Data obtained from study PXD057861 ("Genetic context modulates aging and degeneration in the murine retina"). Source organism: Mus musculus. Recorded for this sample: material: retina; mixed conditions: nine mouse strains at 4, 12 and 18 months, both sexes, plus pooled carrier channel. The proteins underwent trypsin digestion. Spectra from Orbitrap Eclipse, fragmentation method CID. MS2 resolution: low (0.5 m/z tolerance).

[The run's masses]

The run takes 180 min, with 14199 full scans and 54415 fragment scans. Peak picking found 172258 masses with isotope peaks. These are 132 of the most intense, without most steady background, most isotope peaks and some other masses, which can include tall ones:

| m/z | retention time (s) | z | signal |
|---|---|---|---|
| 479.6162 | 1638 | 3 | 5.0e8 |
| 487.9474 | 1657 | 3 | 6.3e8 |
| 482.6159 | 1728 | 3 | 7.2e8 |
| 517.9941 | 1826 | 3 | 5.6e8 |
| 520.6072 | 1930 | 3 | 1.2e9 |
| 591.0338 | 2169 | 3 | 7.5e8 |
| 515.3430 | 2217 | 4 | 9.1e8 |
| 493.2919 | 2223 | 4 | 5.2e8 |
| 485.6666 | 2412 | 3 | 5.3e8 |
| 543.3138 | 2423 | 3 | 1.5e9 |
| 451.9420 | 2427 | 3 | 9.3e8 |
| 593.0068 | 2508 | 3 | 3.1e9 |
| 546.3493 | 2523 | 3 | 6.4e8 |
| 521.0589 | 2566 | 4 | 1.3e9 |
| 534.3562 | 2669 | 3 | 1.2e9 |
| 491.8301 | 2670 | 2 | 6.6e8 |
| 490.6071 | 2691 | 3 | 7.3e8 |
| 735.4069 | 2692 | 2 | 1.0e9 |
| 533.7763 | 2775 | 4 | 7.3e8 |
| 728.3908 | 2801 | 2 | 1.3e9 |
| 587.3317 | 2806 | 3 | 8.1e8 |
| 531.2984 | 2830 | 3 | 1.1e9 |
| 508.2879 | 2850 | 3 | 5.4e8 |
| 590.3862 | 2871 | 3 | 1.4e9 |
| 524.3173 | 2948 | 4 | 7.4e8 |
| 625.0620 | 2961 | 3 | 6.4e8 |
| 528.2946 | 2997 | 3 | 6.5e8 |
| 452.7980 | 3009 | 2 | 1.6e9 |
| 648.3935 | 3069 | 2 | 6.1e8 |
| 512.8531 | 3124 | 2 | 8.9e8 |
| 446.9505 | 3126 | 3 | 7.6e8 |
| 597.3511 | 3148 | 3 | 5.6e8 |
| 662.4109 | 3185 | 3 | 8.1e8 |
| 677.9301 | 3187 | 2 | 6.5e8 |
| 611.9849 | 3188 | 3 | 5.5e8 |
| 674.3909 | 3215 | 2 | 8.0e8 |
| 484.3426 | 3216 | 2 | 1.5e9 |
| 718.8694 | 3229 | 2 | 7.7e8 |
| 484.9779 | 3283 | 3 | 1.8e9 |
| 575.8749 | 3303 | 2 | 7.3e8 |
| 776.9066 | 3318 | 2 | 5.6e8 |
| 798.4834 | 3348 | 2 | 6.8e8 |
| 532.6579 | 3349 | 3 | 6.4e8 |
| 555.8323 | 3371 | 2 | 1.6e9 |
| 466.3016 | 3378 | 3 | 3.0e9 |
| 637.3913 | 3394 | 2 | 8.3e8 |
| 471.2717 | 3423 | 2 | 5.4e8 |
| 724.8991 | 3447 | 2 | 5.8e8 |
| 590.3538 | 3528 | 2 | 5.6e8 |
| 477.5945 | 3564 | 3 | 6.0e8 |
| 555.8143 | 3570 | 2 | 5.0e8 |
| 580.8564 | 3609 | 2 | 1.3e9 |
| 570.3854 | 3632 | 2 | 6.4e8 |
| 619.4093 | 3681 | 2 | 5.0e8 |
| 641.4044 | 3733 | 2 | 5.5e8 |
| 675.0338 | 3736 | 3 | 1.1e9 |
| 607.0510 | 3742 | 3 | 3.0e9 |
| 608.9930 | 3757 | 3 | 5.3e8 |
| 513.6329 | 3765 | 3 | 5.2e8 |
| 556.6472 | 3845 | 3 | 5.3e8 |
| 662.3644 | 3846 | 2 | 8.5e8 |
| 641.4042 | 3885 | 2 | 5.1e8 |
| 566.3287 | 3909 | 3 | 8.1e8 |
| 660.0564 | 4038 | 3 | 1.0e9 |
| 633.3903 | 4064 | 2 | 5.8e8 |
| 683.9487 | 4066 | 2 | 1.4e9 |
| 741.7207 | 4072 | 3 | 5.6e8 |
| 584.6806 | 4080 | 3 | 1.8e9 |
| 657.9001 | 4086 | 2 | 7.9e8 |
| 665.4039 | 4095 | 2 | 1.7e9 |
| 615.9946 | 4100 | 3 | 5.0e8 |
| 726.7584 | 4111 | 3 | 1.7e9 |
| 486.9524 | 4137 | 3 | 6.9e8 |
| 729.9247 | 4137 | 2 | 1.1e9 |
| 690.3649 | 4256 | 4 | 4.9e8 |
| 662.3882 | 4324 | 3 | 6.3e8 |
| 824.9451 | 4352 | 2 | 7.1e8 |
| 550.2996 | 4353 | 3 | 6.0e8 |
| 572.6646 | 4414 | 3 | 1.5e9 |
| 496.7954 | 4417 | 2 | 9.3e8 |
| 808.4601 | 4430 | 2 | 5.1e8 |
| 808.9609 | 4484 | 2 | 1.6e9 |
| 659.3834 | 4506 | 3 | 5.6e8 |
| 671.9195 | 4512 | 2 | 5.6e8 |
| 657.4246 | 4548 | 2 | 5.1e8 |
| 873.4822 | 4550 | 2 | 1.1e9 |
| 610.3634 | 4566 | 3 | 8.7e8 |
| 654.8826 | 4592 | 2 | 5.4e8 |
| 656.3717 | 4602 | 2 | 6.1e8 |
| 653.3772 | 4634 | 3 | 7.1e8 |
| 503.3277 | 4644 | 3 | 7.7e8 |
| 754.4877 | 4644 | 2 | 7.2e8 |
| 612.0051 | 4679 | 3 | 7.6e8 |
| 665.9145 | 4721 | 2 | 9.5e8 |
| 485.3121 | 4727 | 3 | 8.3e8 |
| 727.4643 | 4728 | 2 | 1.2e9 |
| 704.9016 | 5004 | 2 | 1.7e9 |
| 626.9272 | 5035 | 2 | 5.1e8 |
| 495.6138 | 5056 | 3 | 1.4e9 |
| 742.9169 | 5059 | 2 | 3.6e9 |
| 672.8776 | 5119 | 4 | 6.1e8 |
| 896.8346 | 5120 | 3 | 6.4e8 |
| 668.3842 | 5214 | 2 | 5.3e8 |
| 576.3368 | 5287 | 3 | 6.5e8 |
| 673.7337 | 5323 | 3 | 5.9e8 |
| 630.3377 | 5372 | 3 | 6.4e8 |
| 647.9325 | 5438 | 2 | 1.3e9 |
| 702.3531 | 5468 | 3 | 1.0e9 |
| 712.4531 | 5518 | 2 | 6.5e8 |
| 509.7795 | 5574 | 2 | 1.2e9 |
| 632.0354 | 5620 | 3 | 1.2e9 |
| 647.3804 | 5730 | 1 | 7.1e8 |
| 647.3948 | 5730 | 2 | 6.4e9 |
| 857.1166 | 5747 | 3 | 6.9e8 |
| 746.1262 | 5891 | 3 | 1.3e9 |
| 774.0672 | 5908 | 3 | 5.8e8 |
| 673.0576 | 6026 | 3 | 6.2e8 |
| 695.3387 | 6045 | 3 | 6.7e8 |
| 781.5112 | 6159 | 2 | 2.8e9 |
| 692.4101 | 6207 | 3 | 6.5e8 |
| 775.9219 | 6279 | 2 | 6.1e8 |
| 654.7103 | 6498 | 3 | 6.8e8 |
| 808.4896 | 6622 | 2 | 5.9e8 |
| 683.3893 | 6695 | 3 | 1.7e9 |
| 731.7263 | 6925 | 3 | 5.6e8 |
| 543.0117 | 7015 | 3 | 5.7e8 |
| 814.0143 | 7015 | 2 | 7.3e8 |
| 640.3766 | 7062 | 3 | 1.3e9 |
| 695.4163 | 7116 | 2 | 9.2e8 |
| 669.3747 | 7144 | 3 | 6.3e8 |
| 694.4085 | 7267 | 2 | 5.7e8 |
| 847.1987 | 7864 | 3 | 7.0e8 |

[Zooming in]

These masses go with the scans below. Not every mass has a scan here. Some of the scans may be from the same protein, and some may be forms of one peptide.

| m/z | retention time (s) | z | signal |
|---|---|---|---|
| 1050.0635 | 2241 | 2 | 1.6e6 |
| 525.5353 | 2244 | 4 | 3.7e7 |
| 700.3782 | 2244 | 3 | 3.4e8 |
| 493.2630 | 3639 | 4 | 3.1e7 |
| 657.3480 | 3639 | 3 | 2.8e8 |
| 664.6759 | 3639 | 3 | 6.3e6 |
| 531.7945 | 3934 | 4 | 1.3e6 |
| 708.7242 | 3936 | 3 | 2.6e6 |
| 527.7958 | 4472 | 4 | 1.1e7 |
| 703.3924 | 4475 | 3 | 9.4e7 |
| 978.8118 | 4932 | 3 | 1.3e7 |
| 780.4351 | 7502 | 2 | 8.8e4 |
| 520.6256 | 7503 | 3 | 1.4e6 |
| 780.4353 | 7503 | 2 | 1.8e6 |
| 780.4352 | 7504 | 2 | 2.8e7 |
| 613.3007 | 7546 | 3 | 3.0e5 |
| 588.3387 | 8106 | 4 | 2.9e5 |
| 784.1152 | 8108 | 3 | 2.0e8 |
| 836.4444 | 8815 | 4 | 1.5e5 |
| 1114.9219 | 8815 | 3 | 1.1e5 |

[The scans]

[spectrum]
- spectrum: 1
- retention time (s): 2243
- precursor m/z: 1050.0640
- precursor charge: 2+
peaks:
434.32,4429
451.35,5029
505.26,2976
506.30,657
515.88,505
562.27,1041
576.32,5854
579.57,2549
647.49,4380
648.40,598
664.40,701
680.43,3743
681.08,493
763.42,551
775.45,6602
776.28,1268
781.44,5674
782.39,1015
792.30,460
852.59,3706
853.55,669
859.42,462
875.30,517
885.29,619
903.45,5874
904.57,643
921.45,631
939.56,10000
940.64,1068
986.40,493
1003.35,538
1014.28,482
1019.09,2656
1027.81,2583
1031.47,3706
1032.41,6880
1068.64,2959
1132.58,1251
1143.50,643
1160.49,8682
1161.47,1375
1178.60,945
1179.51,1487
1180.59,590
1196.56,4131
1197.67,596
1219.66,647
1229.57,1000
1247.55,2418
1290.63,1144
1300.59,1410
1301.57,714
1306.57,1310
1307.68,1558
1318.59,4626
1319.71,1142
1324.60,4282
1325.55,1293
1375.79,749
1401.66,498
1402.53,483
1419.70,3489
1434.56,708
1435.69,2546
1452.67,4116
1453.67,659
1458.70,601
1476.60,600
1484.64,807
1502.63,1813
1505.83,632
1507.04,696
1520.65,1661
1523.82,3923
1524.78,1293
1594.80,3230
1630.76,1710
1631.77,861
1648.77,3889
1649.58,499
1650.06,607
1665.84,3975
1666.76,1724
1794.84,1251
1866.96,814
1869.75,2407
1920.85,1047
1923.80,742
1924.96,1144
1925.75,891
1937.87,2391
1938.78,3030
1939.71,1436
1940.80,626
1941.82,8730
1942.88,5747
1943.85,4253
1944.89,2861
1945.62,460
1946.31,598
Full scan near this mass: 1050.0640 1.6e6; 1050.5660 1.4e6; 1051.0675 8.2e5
Suggested sequence: (tmtpro)-EAAAQQQESATTQK(tmtpro), 0.99
Protein: Rhodopsin (Rho, P15409)
Annotated peaks: y_1 +K(tmtpro) at 451.35, y_3 +TQ at 680.43, y_4 +T at 781.44, y_5 +A at 852.59, y_6 +S at 939.56, y_7 +E at 1068.64, y_8 +Q at 1196.56, y_9 +Q at 1324.60, y_10 +Q at 1452.67, y_11 +A at 1523.82, y_12 +A at 1594.80, y_13 +A at 1665.84, b_1 +(tmtpro)-E at 434.32, b_2 +A at 505.26, b_3 +A at 576.32, b_4 +A at 647.49, b_5 +Q at 775.45, b_6 +Q at 903.45, b_7 +Q at 1031.47, b_8 +E at 1160.49, b_9 +S at 1247.55, b_10 +A at 1318.59, b_11 +T at 1419.70, b_12 +T at 1520.65, b_13 +Q at 1648.77, y_2-NH3 at 562.27, y_4-H2O at 763.42, y_6-H2O at 921.45, y_8-H2O at 1178.60, y_8-NH3 at 1179.51, y_9-H2O at 1306.57, y_9-NH3 at 1307.68, y_10-NH3 at 1435.69, y_11-H2O at 1505.83, b_8-NH3 at 1143.50, b_9-H2O at 1229.57, b_10-H2O at 1300.59, b_11-H2O at 1401.66, b_12-H2O at 1502.63, b_13-H2O at 1630.76, a_8 at 1132.58, a_9 at 1219.66, a_10 at 1290.63, b_2 isotope at 506.30, b_4 isotope at 648.40, b_5 isotope at 776.28, y_4 isotope at 782.39, y_5 isotope at 853.55, b_6 isotope at 904.57, y_6 isotope at 940.64, b_8 isotope at 1161.47, y_8-NH3 isotope at 1180.59, y_8 isotope at 1197.67, b_10 isotope at 1319.71, y_9 isotope at 1325.55, b_11-H2O isotope at 1402.53, y_10 isotope at 1453.67, y_11 isotope at 1524.78, b_13 isotope at 1649.58, y_13 isotope at 1666.76

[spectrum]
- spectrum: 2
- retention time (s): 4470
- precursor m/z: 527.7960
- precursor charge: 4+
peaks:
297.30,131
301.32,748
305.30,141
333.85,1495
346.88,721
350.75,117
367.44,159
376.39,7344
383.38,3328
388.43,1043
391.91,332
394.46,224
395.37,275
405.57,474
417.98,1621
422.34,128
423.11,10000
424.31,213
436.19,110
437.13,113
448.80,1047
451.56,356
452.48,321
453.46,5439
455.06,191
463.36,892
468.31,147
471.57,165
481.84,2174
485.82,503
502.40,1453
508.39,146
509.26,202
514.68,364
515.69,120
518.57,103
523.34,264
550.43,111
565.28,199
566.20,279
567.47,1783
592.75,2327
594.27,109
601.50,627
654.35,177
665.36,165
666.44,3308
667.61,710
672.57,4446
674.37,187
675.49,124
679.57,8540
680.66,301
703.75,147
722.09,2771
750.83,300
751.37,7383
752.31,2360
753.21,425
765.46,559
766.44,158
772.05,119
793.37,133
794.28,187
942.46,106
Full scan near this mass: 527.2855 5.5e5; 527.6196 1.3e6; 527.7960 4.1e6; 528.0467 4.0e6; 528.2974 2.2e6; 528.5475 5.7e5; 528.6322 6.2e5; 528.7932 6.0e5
Suggested sequence: (tmtpro)-YVVVC(cam)K(tmtpro)PMSNFR, 0.99
Protein: Rhodopsin (Rho, P15409)
Annotated peaks: y_4 at 523.34, y_6 +PM at 751.37, y_6^2 at 376.39, y_7^2 +K(tmtpro) at 592.75, y_7^3 at 395.37, y_8^2 +C(cam) at 672.57, y_8^3 at 448.80, y_9^2 +V at 722.09, y_9^3 at 481.84, b_2 +(tmtpro)-YV at 567.47, b_3 +V at 666.44, b_3^2 at 333.85, b_4 +V at 765.46, b_4^2 at 383.38, b_5^2 +C(cam) at 463.36, b_6^2 +K(tmtpro) at 679.57, b_3 isotope at 667.61, y_6 isotope at 752.31, b_4 isotope at 766.44

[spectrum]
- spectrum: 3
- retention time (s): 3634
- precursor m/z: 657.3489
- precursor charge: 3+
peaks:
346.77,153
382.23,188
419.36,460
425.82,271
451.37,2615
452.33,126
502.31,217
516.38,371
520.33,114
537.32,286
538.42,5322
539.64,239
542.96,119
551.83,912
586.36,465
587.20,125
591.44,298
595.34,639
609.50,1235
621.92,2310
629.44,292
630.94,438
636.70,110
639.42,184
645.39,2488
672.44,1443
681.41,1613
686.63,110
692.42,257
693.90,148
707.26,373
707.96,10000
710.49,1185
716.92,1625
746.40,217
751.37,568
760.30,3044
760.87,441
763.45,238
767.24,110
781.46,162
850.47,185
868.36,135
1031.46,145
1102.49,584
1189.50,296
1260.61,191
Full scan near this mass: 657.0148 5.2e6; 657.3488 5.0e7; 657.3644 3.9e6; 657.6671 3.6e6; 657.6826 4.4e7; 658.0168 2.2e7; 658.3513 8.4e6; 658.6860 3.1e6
Suggested sequence: (tmtpro)-NPLGDDDASATASK(tmtpro), 0.99
Protein: Rhodopsin (Rho, P15409)
Annotated peaks: y_1 +K(tmtpro) at 451.37, y_2 +S at 538.42, y_3 +A at 609.50, y_4 +T at 710.49, b_1 +(tmtpro)-N at 419.36, b_2 +P at 516.38, b_3 +L at 629.44, b_8 at 1102.49, b_8^2 at 551.83, b_9 +S at 1189.50, b_9^2 at 595.34, b_10 +A at 1260.61, b_10^2 at 630.94, b_11^2 +T at 681.41, b_12^2 +A at 716.92, b_13^2 +S at 760.30, y_3-H2O at 591.44, y_4-H2O at 692.42, y_5-H2O at 763.45, b_9-H2O^2 at 586.36, b_10-H2O^2 at 621.92, b_11-H2O^2 at 672.44, b_12-H2O^2 at 707.96, b_13-H2O^2 at 751.37, y_1 isotope at 452.33

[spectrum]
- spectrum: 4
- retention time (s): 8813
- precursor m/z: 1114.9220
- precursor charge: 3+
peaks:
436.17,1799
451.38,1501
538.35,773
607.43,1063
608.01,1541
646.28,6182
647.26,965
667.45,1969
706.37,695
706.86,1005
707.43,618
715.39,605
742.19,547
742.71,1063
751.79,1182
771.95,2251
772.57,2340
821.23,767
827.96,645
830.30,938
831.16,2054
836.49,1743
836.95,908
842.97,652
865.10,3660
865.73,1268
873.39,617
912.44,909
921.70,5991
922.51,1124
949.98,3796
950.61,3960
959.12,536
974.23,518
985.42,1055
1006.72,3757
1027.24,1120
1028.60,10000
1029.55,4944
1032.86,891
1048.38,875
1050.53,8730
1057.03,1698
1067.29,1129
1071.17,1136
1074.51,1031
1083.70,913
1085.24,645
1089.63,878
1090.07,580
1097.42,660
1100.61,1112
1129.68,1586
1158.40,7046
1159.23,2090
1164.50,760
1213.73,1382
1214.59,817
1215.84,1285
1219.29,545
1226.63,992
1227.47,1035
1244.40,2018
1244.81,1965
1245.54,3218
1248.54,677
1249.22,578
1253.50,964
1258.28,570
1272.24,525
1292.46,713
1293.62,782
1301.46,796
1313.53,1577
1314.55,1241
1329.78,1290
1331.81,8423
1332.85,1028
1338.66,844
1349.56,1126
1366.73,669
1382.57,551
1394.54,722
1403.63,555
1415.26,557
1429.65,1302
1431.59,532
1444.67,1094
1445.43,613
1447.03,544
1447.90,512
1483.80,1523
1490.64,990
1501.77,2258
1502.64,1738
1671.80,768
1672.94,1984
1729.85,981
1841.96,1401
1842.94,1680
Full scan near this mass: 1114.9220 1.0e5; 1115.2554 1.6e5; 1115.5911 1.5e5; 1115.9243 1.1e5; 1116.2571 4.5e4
Suggested sequence: (tmtpro)-MPIPELDLSELEGLGLSDTPTYESK(tmtpro), 0.99
Protein: Protein AF1q (Mllt11, P97783)
Annotated peaks: y_1 +K(tmtpro) at 451.38, y_2 +S at 538.35, y_3 +E at 667.45, y_4 +Y at 830.30, y_6 +PT at 1028.60, y_7 +T at 1129.68, y_8 +D at 1244.81, y_9 +S at 1331.81, y_10 +L at 1444.67, y_11 +G at 1501.77, y_22^2 at 1349.56, b_1 +(tmtpro)-M at 436.17, b_3 +PI at 646.28, b_6 +PEL at 985.42, b_7 +D at 1100.61, b_8 +L at 1213.73, b_10 +SE at 1429.65, b_13^2 +LEG at 865.10, b_14 +L at 1841.96, b_14^2 at 921.70, b_15^2 +G at 949.98, b_16^2 +L at 1006.72, b_17^2 +S at 1050.53, b_19^2 +DT at 1158.40, b_22^2 +PTY at 1338.66, b_24^2 +ES at 1447.03, y_8-H2O at 1226.63, y_11-H2O at 1483.80, b_22-H2O^2 at 1329.78, y_13^2 or b_12^2 at 836.49, b_3 isotope at 647.26, y_6 isotope at 1029.55, b_8 isotope at 1214.59, y_9 isotope at 1332.85, y_11 isotope at 1502.64, b_14 isotope at 1842.94

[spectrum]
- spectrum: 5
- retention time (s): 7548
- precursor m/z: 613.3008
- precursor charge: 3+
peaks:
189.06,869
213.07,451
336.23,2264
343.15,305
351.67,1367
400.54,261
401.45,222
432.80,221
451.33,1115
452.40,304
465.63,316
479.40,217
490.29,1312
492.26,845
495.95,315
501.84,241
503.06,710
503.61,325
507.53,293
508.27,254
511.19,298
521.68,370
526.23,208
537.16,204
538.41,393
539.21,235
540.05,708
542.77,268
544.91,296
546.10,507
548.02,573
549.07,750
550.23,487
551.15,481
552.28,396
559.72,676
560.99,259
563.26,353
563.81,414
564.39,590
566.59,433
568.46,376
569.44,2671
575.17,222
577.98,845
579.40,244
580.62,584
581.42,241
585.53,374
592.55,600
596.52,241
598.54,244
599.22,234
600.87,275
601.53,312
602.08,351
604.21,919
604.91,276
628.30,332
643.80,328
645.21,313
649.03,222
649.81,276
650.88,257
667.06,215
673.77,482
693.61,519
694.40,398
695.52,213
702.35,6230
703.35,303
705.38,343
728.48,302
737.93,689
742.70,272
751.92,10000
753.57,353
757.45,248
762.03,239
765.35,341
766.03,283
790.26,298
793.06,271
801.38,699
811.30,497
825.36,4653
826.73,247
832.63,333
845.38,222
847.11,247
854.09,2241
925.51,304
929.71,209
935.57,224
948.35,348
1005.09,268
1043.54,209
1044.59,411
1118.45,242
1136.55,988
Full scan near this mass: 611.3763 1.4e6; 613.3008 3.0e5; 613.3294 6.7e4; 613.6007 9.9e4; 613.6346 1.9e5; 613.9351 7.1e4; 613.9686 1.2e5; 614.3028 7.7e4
Suggested sequence: (tmtpro)-ANPDPNC(cam)C(cam)LGVFGL, 0.99
Protein: Transformer-2 protein homolog beta (Tra2b, P62996)
Annotated peaks: y_2 +GL at 189.06, y_3 +F at 336.23, y_5 +GV at 492.26, y_7 +C(cam)L at 765.35, y_8 +C(cam) at 925.51, y_10 +PN at 1136.55, b_2 +(tmtpro)-AN at 490.29, b_4^2 +PD at 351.67, b_11^2 at 751.92, b_12^2 +F at 825.36, b_13^2 +G at 854.09, b_4 or b_10^2 at 702.35

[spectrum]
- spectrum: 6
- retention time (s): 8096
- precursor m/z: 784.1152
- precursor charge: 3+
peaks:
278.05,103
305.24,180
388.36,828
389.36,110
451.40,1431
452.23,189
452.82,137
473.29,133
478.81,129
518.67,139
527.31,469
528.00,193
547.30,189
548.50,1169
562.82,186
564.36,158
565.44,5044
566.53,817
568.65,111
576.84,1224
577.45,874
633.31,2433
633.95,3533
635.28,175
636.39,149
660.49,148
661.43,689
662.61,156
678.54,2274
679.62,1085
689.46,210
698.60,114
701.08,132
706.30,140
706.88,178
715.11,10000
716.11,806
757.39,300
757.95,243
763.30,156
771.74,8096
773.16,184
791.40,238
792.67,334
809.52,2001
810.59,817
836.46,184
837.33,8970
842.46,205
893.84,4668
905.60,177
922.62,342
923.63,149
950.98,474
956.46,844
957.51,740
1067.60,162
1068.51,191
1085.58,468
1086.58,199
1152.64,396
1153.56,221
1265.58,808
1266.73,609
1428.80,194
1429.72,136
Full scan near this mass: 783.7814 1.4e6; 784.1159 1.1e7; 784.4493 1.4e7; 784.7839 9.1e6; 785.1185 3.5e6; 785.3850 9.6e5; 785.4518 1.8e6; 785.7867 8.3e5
Suggested sequence: (tmtpro)-SSSIYNPVIYIMLNK(tmtpro), 0.99
Protein: Rhodopsin (Rho, P15409)
Annotated peaks: y_1 +K(tmtpro) at 451.40, y_2 +N at 565.44, y_3 +L at 678.54, y_4 +M at 809.52, y_5 +I at 922.62, y_6 +Y at 1085.58, b_5 at 842.46, b_6 +N at 956.46, b_7^2 +P at 527.31, b_8 +V at 1152.64, b_8^2 at 576.84, b_9 +I at 1265.58, b_9^2 at 633.31, b_10^2 +Y at 715.11, b_11^2 +I at 771.74, b_12^2 +M at 837.33, b_13^2 +L at 893.84, b_14^2 +N at 950.98, y_4-H2O at 791.40, y_4-NH3 at 792.67, y_2-NH3 or b_3-H2O at 548.50, y_1 isotope at 452.23, y_3 isotope at 679.62, y_4 isotope at 810.59, y_5 isotope at 923.63, y_6 isotope at 1086.58, b_8 isotope at 1153.56, b_9 isotope at 1266.73

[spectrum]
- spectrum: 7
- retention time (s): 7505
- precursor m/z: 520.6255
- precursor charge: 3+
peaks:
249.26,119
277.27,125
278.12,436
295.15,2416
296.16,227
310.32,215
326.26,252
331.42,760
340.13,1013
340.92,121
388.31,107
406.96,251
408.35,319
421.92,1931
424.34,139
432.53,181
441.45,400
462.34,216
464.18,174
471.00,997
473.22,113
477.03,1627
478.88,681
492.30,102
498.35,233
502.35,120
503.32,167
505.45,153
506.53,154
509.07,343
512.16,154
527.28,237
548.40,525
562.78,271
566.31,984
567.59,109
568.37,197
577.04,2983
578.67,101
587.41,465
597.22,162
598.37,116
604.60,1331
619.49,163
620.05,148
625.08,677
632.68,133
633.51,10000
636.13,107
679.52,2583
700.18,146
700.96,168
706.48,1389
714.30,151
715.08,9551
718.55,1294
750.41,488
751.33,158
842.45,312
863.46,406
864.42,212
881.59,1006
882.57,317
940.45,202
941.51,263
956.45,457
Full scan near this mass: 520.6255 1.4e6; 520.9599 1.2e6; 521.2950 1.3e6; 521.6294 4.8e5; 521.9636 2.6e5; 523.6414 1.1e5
Compared with scan 6, the neutral mass is about 790.47 Da lighter. Recurring here: scan 6's b_5, b_6, b_7^2, b_8^2, b_9^2 and b_10^2. Moved by the same mass: that scan's y_6 to 295.15 (y_2 here).
Suggested sequence: (tmtpro)-SSSIYNPVIYI, 0.99
Protein: Rhodopsin (Rho, P15409)
Annotated peaks: y_2 +YI at 295.15, y_3 +I at 408.35, y_5 +PV at 604.60, y_6 +N at 718.55, y_7 +Y at 881.59, b_3 +(tmtpro)-SSS at 566.31, b_4 +I at 679.52, b_5 +Y at 842.45, b_5^2 at 421.92, b_6 +N at 956.45, b_6^2 at 478.88, b_7^2 +P at 527.28, b_8^2 +V at 577.04, b_9^2 +I at 633.51, b_10^2 +Y at 715.08, b_3-H2O at 548.40, y_7 isotope at 882.57

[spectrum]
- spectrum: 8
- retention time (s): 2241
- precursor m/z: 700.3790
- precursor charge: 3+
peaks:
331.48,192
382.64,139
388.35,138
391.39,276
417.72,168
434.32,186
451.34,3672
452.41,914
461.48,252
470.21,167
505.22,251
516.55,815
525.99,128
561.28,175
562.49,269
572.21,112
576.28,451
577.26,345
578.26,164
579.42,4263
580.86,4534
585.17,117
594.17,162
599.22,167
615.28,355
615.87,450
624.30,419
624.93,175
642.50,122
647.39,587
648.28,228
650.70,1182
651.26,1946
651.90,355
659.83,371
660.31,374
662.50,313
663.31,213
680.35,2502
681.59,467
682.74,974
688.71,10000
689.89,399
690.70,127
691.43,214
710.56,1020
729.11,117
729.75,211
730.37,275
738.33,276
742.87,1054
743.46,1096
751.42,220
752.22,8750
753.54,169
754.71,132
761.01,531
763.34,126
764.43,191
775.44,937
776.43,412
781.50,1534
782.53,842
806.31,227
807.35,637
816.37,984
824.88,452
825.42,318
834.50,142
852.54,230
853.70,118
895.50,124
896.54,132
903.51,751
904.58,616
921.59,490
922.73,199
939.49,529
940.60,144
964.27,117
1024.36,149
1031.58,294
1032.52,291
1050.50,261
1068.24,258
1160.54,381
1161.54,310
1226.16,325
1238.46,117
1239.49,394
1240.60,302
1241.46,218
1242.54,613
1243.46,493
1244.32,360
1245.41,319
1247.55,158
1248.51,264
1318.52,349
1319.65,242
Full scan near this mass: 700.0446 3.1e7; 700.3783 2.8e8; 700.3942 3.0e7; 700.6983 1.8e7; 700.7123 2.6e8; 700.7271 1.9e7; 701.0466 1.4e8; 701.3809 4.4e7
The same neutral mass as scan 1, at another charge and at about the same time. Recurring here: scan 1's b_6, b_7, b_8, y_1, y_3, y_4, y_5 and y_6.
Suggested sequence: (tmtpro)-EAAAQQQESATTQK(tmtpro), 0.99
Protein: Rhodopsin (Rho, P15409)
Annotated peaks: y_1 +K(tmtpro) at 451.34, y_2 +Q at 579.42, y_3 +T at 680.35, y_4 +T at 781.50, y_5 +A at 852.54, y_6 +S at 939.49, b_2 +(tmtpro)-EA at 505.22, b_3 +A at 576.28, b_4 +A at 647.39, b_5 +Q at 775.44, b_6 +Q at 903.51, b_7 +Q at 1031.58, b_7^2 at 516.55, b_8 +E at 1160.54, b_8^2 at 580.86, b_9^2 +S at 624.30, b_10^2 +A at 659.83, b_11^2 +T at 710.56, b_12^2 +T at 761.01, y_3-H2O at 662.50, y_6-H2O at 921.59, b_10-H2O^2 at 650.70, b_12-H2O^2 at 752.22, b_13-H2O^2 or b_13-NH3^2 at 816.37, y_1 isotope at 452.41, b_4 isotope at 648.28, b_5 isotope at 776.43, y_4 isotope at 782.53, y_5 isotope at 853.70, y_6-H2O isotope at 922.73, y_6 isotope at 940.60, b_8 isotope at 1161.54

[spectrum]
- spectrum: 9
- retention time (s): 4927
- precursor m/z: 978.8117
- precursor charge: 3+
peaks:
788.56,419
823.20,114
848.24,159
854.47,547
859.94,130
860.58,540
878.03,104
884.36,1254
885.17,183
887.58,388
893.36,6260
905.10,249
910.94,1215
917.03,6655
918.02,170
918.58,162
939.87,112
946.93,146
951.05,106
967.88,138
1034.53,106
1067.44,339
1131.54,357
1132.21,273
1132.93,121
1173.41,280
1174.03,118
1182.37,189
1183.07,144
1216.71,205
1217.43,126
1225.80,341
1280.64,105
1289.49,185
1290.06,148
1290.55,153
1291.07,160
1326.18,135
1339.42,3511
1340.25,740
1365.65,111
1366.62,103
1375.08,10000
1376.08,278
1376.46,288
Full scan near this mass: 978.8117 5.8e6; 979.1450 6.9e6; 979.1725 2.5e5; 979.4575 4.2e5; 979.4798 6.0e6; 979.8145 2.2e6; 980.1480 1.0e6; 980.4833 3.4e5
Suggested sequence: (tmtpro)-NPLGDDDASATAS(ph)K(tmtpro)TETSQVAPA, 0.35; else (tmtpro)-NPLGDDDAS(ph)ATASK(tmtpro)TETSQVAPA, 0.20; else (tmtpro)-NPLGDDDASAT(ph)ASK(tmtpro)TETSQVAPA, 0.10; else (tmtpro)-NPLGDDDASATASK(tmtpro)T(ph)ETSQVAPA, 0.10
The peaks do not settle the modification site.
Protein: Rhodopsin (Rho, P15409), if the peptide is right
Annotated peaks (top candidate): y_15^2 at 917.03, b_16^2 at 1131.54, b_18^2 +TS at 1225.80, b_20^2 +QV at 1339.42, b_21^2 +A at 1375.08, b_18-H2O^2 at 1216.71, b_21-H3PO4^3 at 884.36

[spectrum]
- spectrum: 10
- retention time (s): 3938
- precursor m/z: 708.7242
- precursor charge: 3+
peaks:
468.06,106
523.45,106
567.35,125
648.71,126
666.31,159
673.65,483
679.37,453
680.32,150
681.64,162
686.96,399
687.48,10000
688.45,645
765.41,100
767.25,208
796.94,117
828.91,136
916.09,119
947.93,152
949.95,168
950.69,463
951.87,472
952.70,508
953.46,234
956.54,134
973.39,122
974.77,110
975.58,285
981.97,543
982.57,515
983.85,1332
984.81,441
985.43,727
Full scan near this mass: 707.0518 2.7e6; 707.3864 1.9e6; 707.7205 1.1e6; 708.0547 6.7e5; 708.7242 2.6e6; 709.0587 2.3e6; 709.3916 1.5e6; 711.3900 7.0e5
Suggested sequence: (tmtpro)-YVVVC(cam)K(tmtpro)PM(ox)SNFR, 0.90
Protein: Rhodopsin (Rho, P15409)
Annotated peaks: y_6 at 767.25, b_6^2 at 679.37, b_11^2 at 975.58

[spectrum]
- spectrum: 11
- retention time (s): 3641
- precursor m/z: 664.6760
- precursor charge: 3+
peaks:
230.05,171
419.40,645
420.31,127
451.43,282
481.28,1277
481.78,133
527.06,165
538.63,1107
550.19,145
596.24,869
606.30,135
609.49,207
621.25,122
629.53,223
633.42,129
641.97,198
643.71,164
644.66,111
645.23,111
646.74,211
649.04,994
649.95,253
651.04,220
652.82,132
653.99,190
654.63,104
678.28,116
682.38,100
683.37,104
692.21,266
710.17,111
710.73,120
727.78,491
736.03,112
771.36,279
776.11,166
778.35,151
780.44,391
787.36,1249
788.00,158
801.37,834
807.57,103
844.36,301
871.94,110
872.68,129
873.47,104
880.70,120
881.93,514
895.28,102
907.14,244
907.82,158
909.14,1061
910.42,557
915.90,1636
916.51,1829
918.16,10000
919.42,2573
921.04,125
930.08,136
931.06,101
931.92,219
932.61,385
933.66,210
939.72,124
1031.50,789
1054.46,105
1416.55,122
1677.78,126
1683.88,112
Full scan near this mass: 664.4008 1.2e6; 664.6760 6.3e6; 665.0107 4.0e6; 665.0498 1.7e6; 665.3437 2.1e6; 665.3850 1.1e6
Compared with scan 3, this peptide measures about 21.98 Da heavier. Shared peaks include scan 3's b_1, b_3, y_1, y_2 and y_3. Shifted by that mass, divided by the ion's charge: scan 3's b_12^2 to 727.78, b_13^2 to 771.36.
Suggested sequence: (tmtpro)-NPLGDDDASATASK(tmtpro) with a sodium ion in place of a proton (+21.982 Da); the site is not settled, 0.90
Protein: Rhodopsin (Rho, P15409)
Annotated peaks: y_1 +K(tmtpro) at 451.43, y_2 +S at 538.63, y_3 +A at 609.49, y_9^2 at 596.24, y_13^2 at 787.36, b_1 +(tmtpro)-N at 419.40, b_3 +PL at 629.53, b_5 +GD at 801.37, b_6 +D at 916.51, b_12^2 at 727.78, b_13^2 +S at 771.36, b_1 isotope at 420.31

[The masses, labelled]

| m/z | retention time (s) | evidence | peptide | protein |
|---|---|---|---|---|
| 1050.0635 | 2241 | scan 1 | (tmtpro)-EAAAQQQESATTQK(tmtpro) | Rho |
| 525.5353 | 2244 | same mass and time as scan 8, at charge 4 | (tmtpro)-EAAAQQQESATTQK(tmtpro) | Rho |
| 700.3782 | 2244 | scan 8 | (tmtpro)-EAAAQQQESATTQK(tmtpro) | Rho |
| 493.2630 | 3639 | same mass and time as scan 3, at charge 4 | (tmtpro)-NPLGDDDASATASK(tmtpro) | Rho |
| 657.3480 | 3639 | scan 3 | (tmtpro)-NPLGDDDASATASK(tmtpro) | Rho |
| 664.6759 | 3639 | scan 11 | (tmtpro)-NPLGDDDASATASK(tmtpro) + a sodium ion in place of a proton (+21.982 Da) (site open) | Rho |
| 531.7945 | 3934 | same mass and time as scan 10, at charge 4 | (tmtpro)-YVVVC(cam)K(tmtpro)PM(ox)SNFR | Rho |
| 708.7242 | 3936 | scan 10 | (tmtpro)-YVVVC(cam)K(tmtpro)PM(ox)SNFR | Rho |
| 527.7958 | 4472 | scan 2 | (tmtpro)-YVVVC(cam)K(tmtpro)PMSNFR | Rho |
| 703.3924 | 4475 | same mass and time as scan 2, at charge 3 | (tmtpro)-YVVVC(cam)K(tmtpro)PMSNFR | Rho |
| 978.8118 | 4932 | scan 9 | (tmtpro)-NPLGDDDASATAS(ph)K(tmtpro)TETSQVAPA (only a guess) | Rho, if the peptide is right |
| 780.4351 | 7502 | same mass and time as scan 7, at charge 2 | (tmtpro)-SSSIYNPVIYI | Rho |
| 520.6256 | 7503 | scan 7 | (tmtpro)-SSSIYNPVIYI | Rho |
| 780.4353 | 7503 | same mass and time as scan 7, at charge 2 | (tmtpro)-SSSIYNPVIYI | Rho |
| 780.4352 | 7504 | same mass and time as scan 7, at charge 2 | (tmtpro)-SSSIYNPVIYI | Rho |
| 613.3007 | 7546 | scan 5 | (tmtpro)-ANPDPNC(cam)C(cam)LGVFGL | Tra2b |
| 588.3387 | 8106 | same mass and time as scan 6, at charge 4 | (tmtpro)-SSSIYNPVIYIMLNK(tmtpro) | Rho |
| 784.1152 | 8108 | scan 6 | (tmtpro)-SSSIYNPVIYIMLNK(tmtpro) | Rho |
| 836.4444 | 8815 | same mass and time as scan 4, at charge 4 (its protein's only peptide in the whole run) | (tmtpro)-MPIPELDLSELEGLGLSDTPTYESK(tmtpro) | Mllt11 (rests on one peptide) |
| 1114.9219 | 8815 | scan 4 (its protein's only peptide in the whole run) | (tmtpro)-MPIPELDLSELEGLGLSDTPTYESK(tmtpro) | Mllt11 (rests on one peptide) |

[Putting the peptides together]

- Scans 1, 2, 3, 6, 7, 8, 10 and 11: 5 peptides of Rhodopsin (Rho, P15409). These scans cover residues 136-147, 232-245, 297-311 and 326-339 of its 348 residues. Scan 9 may belong here too.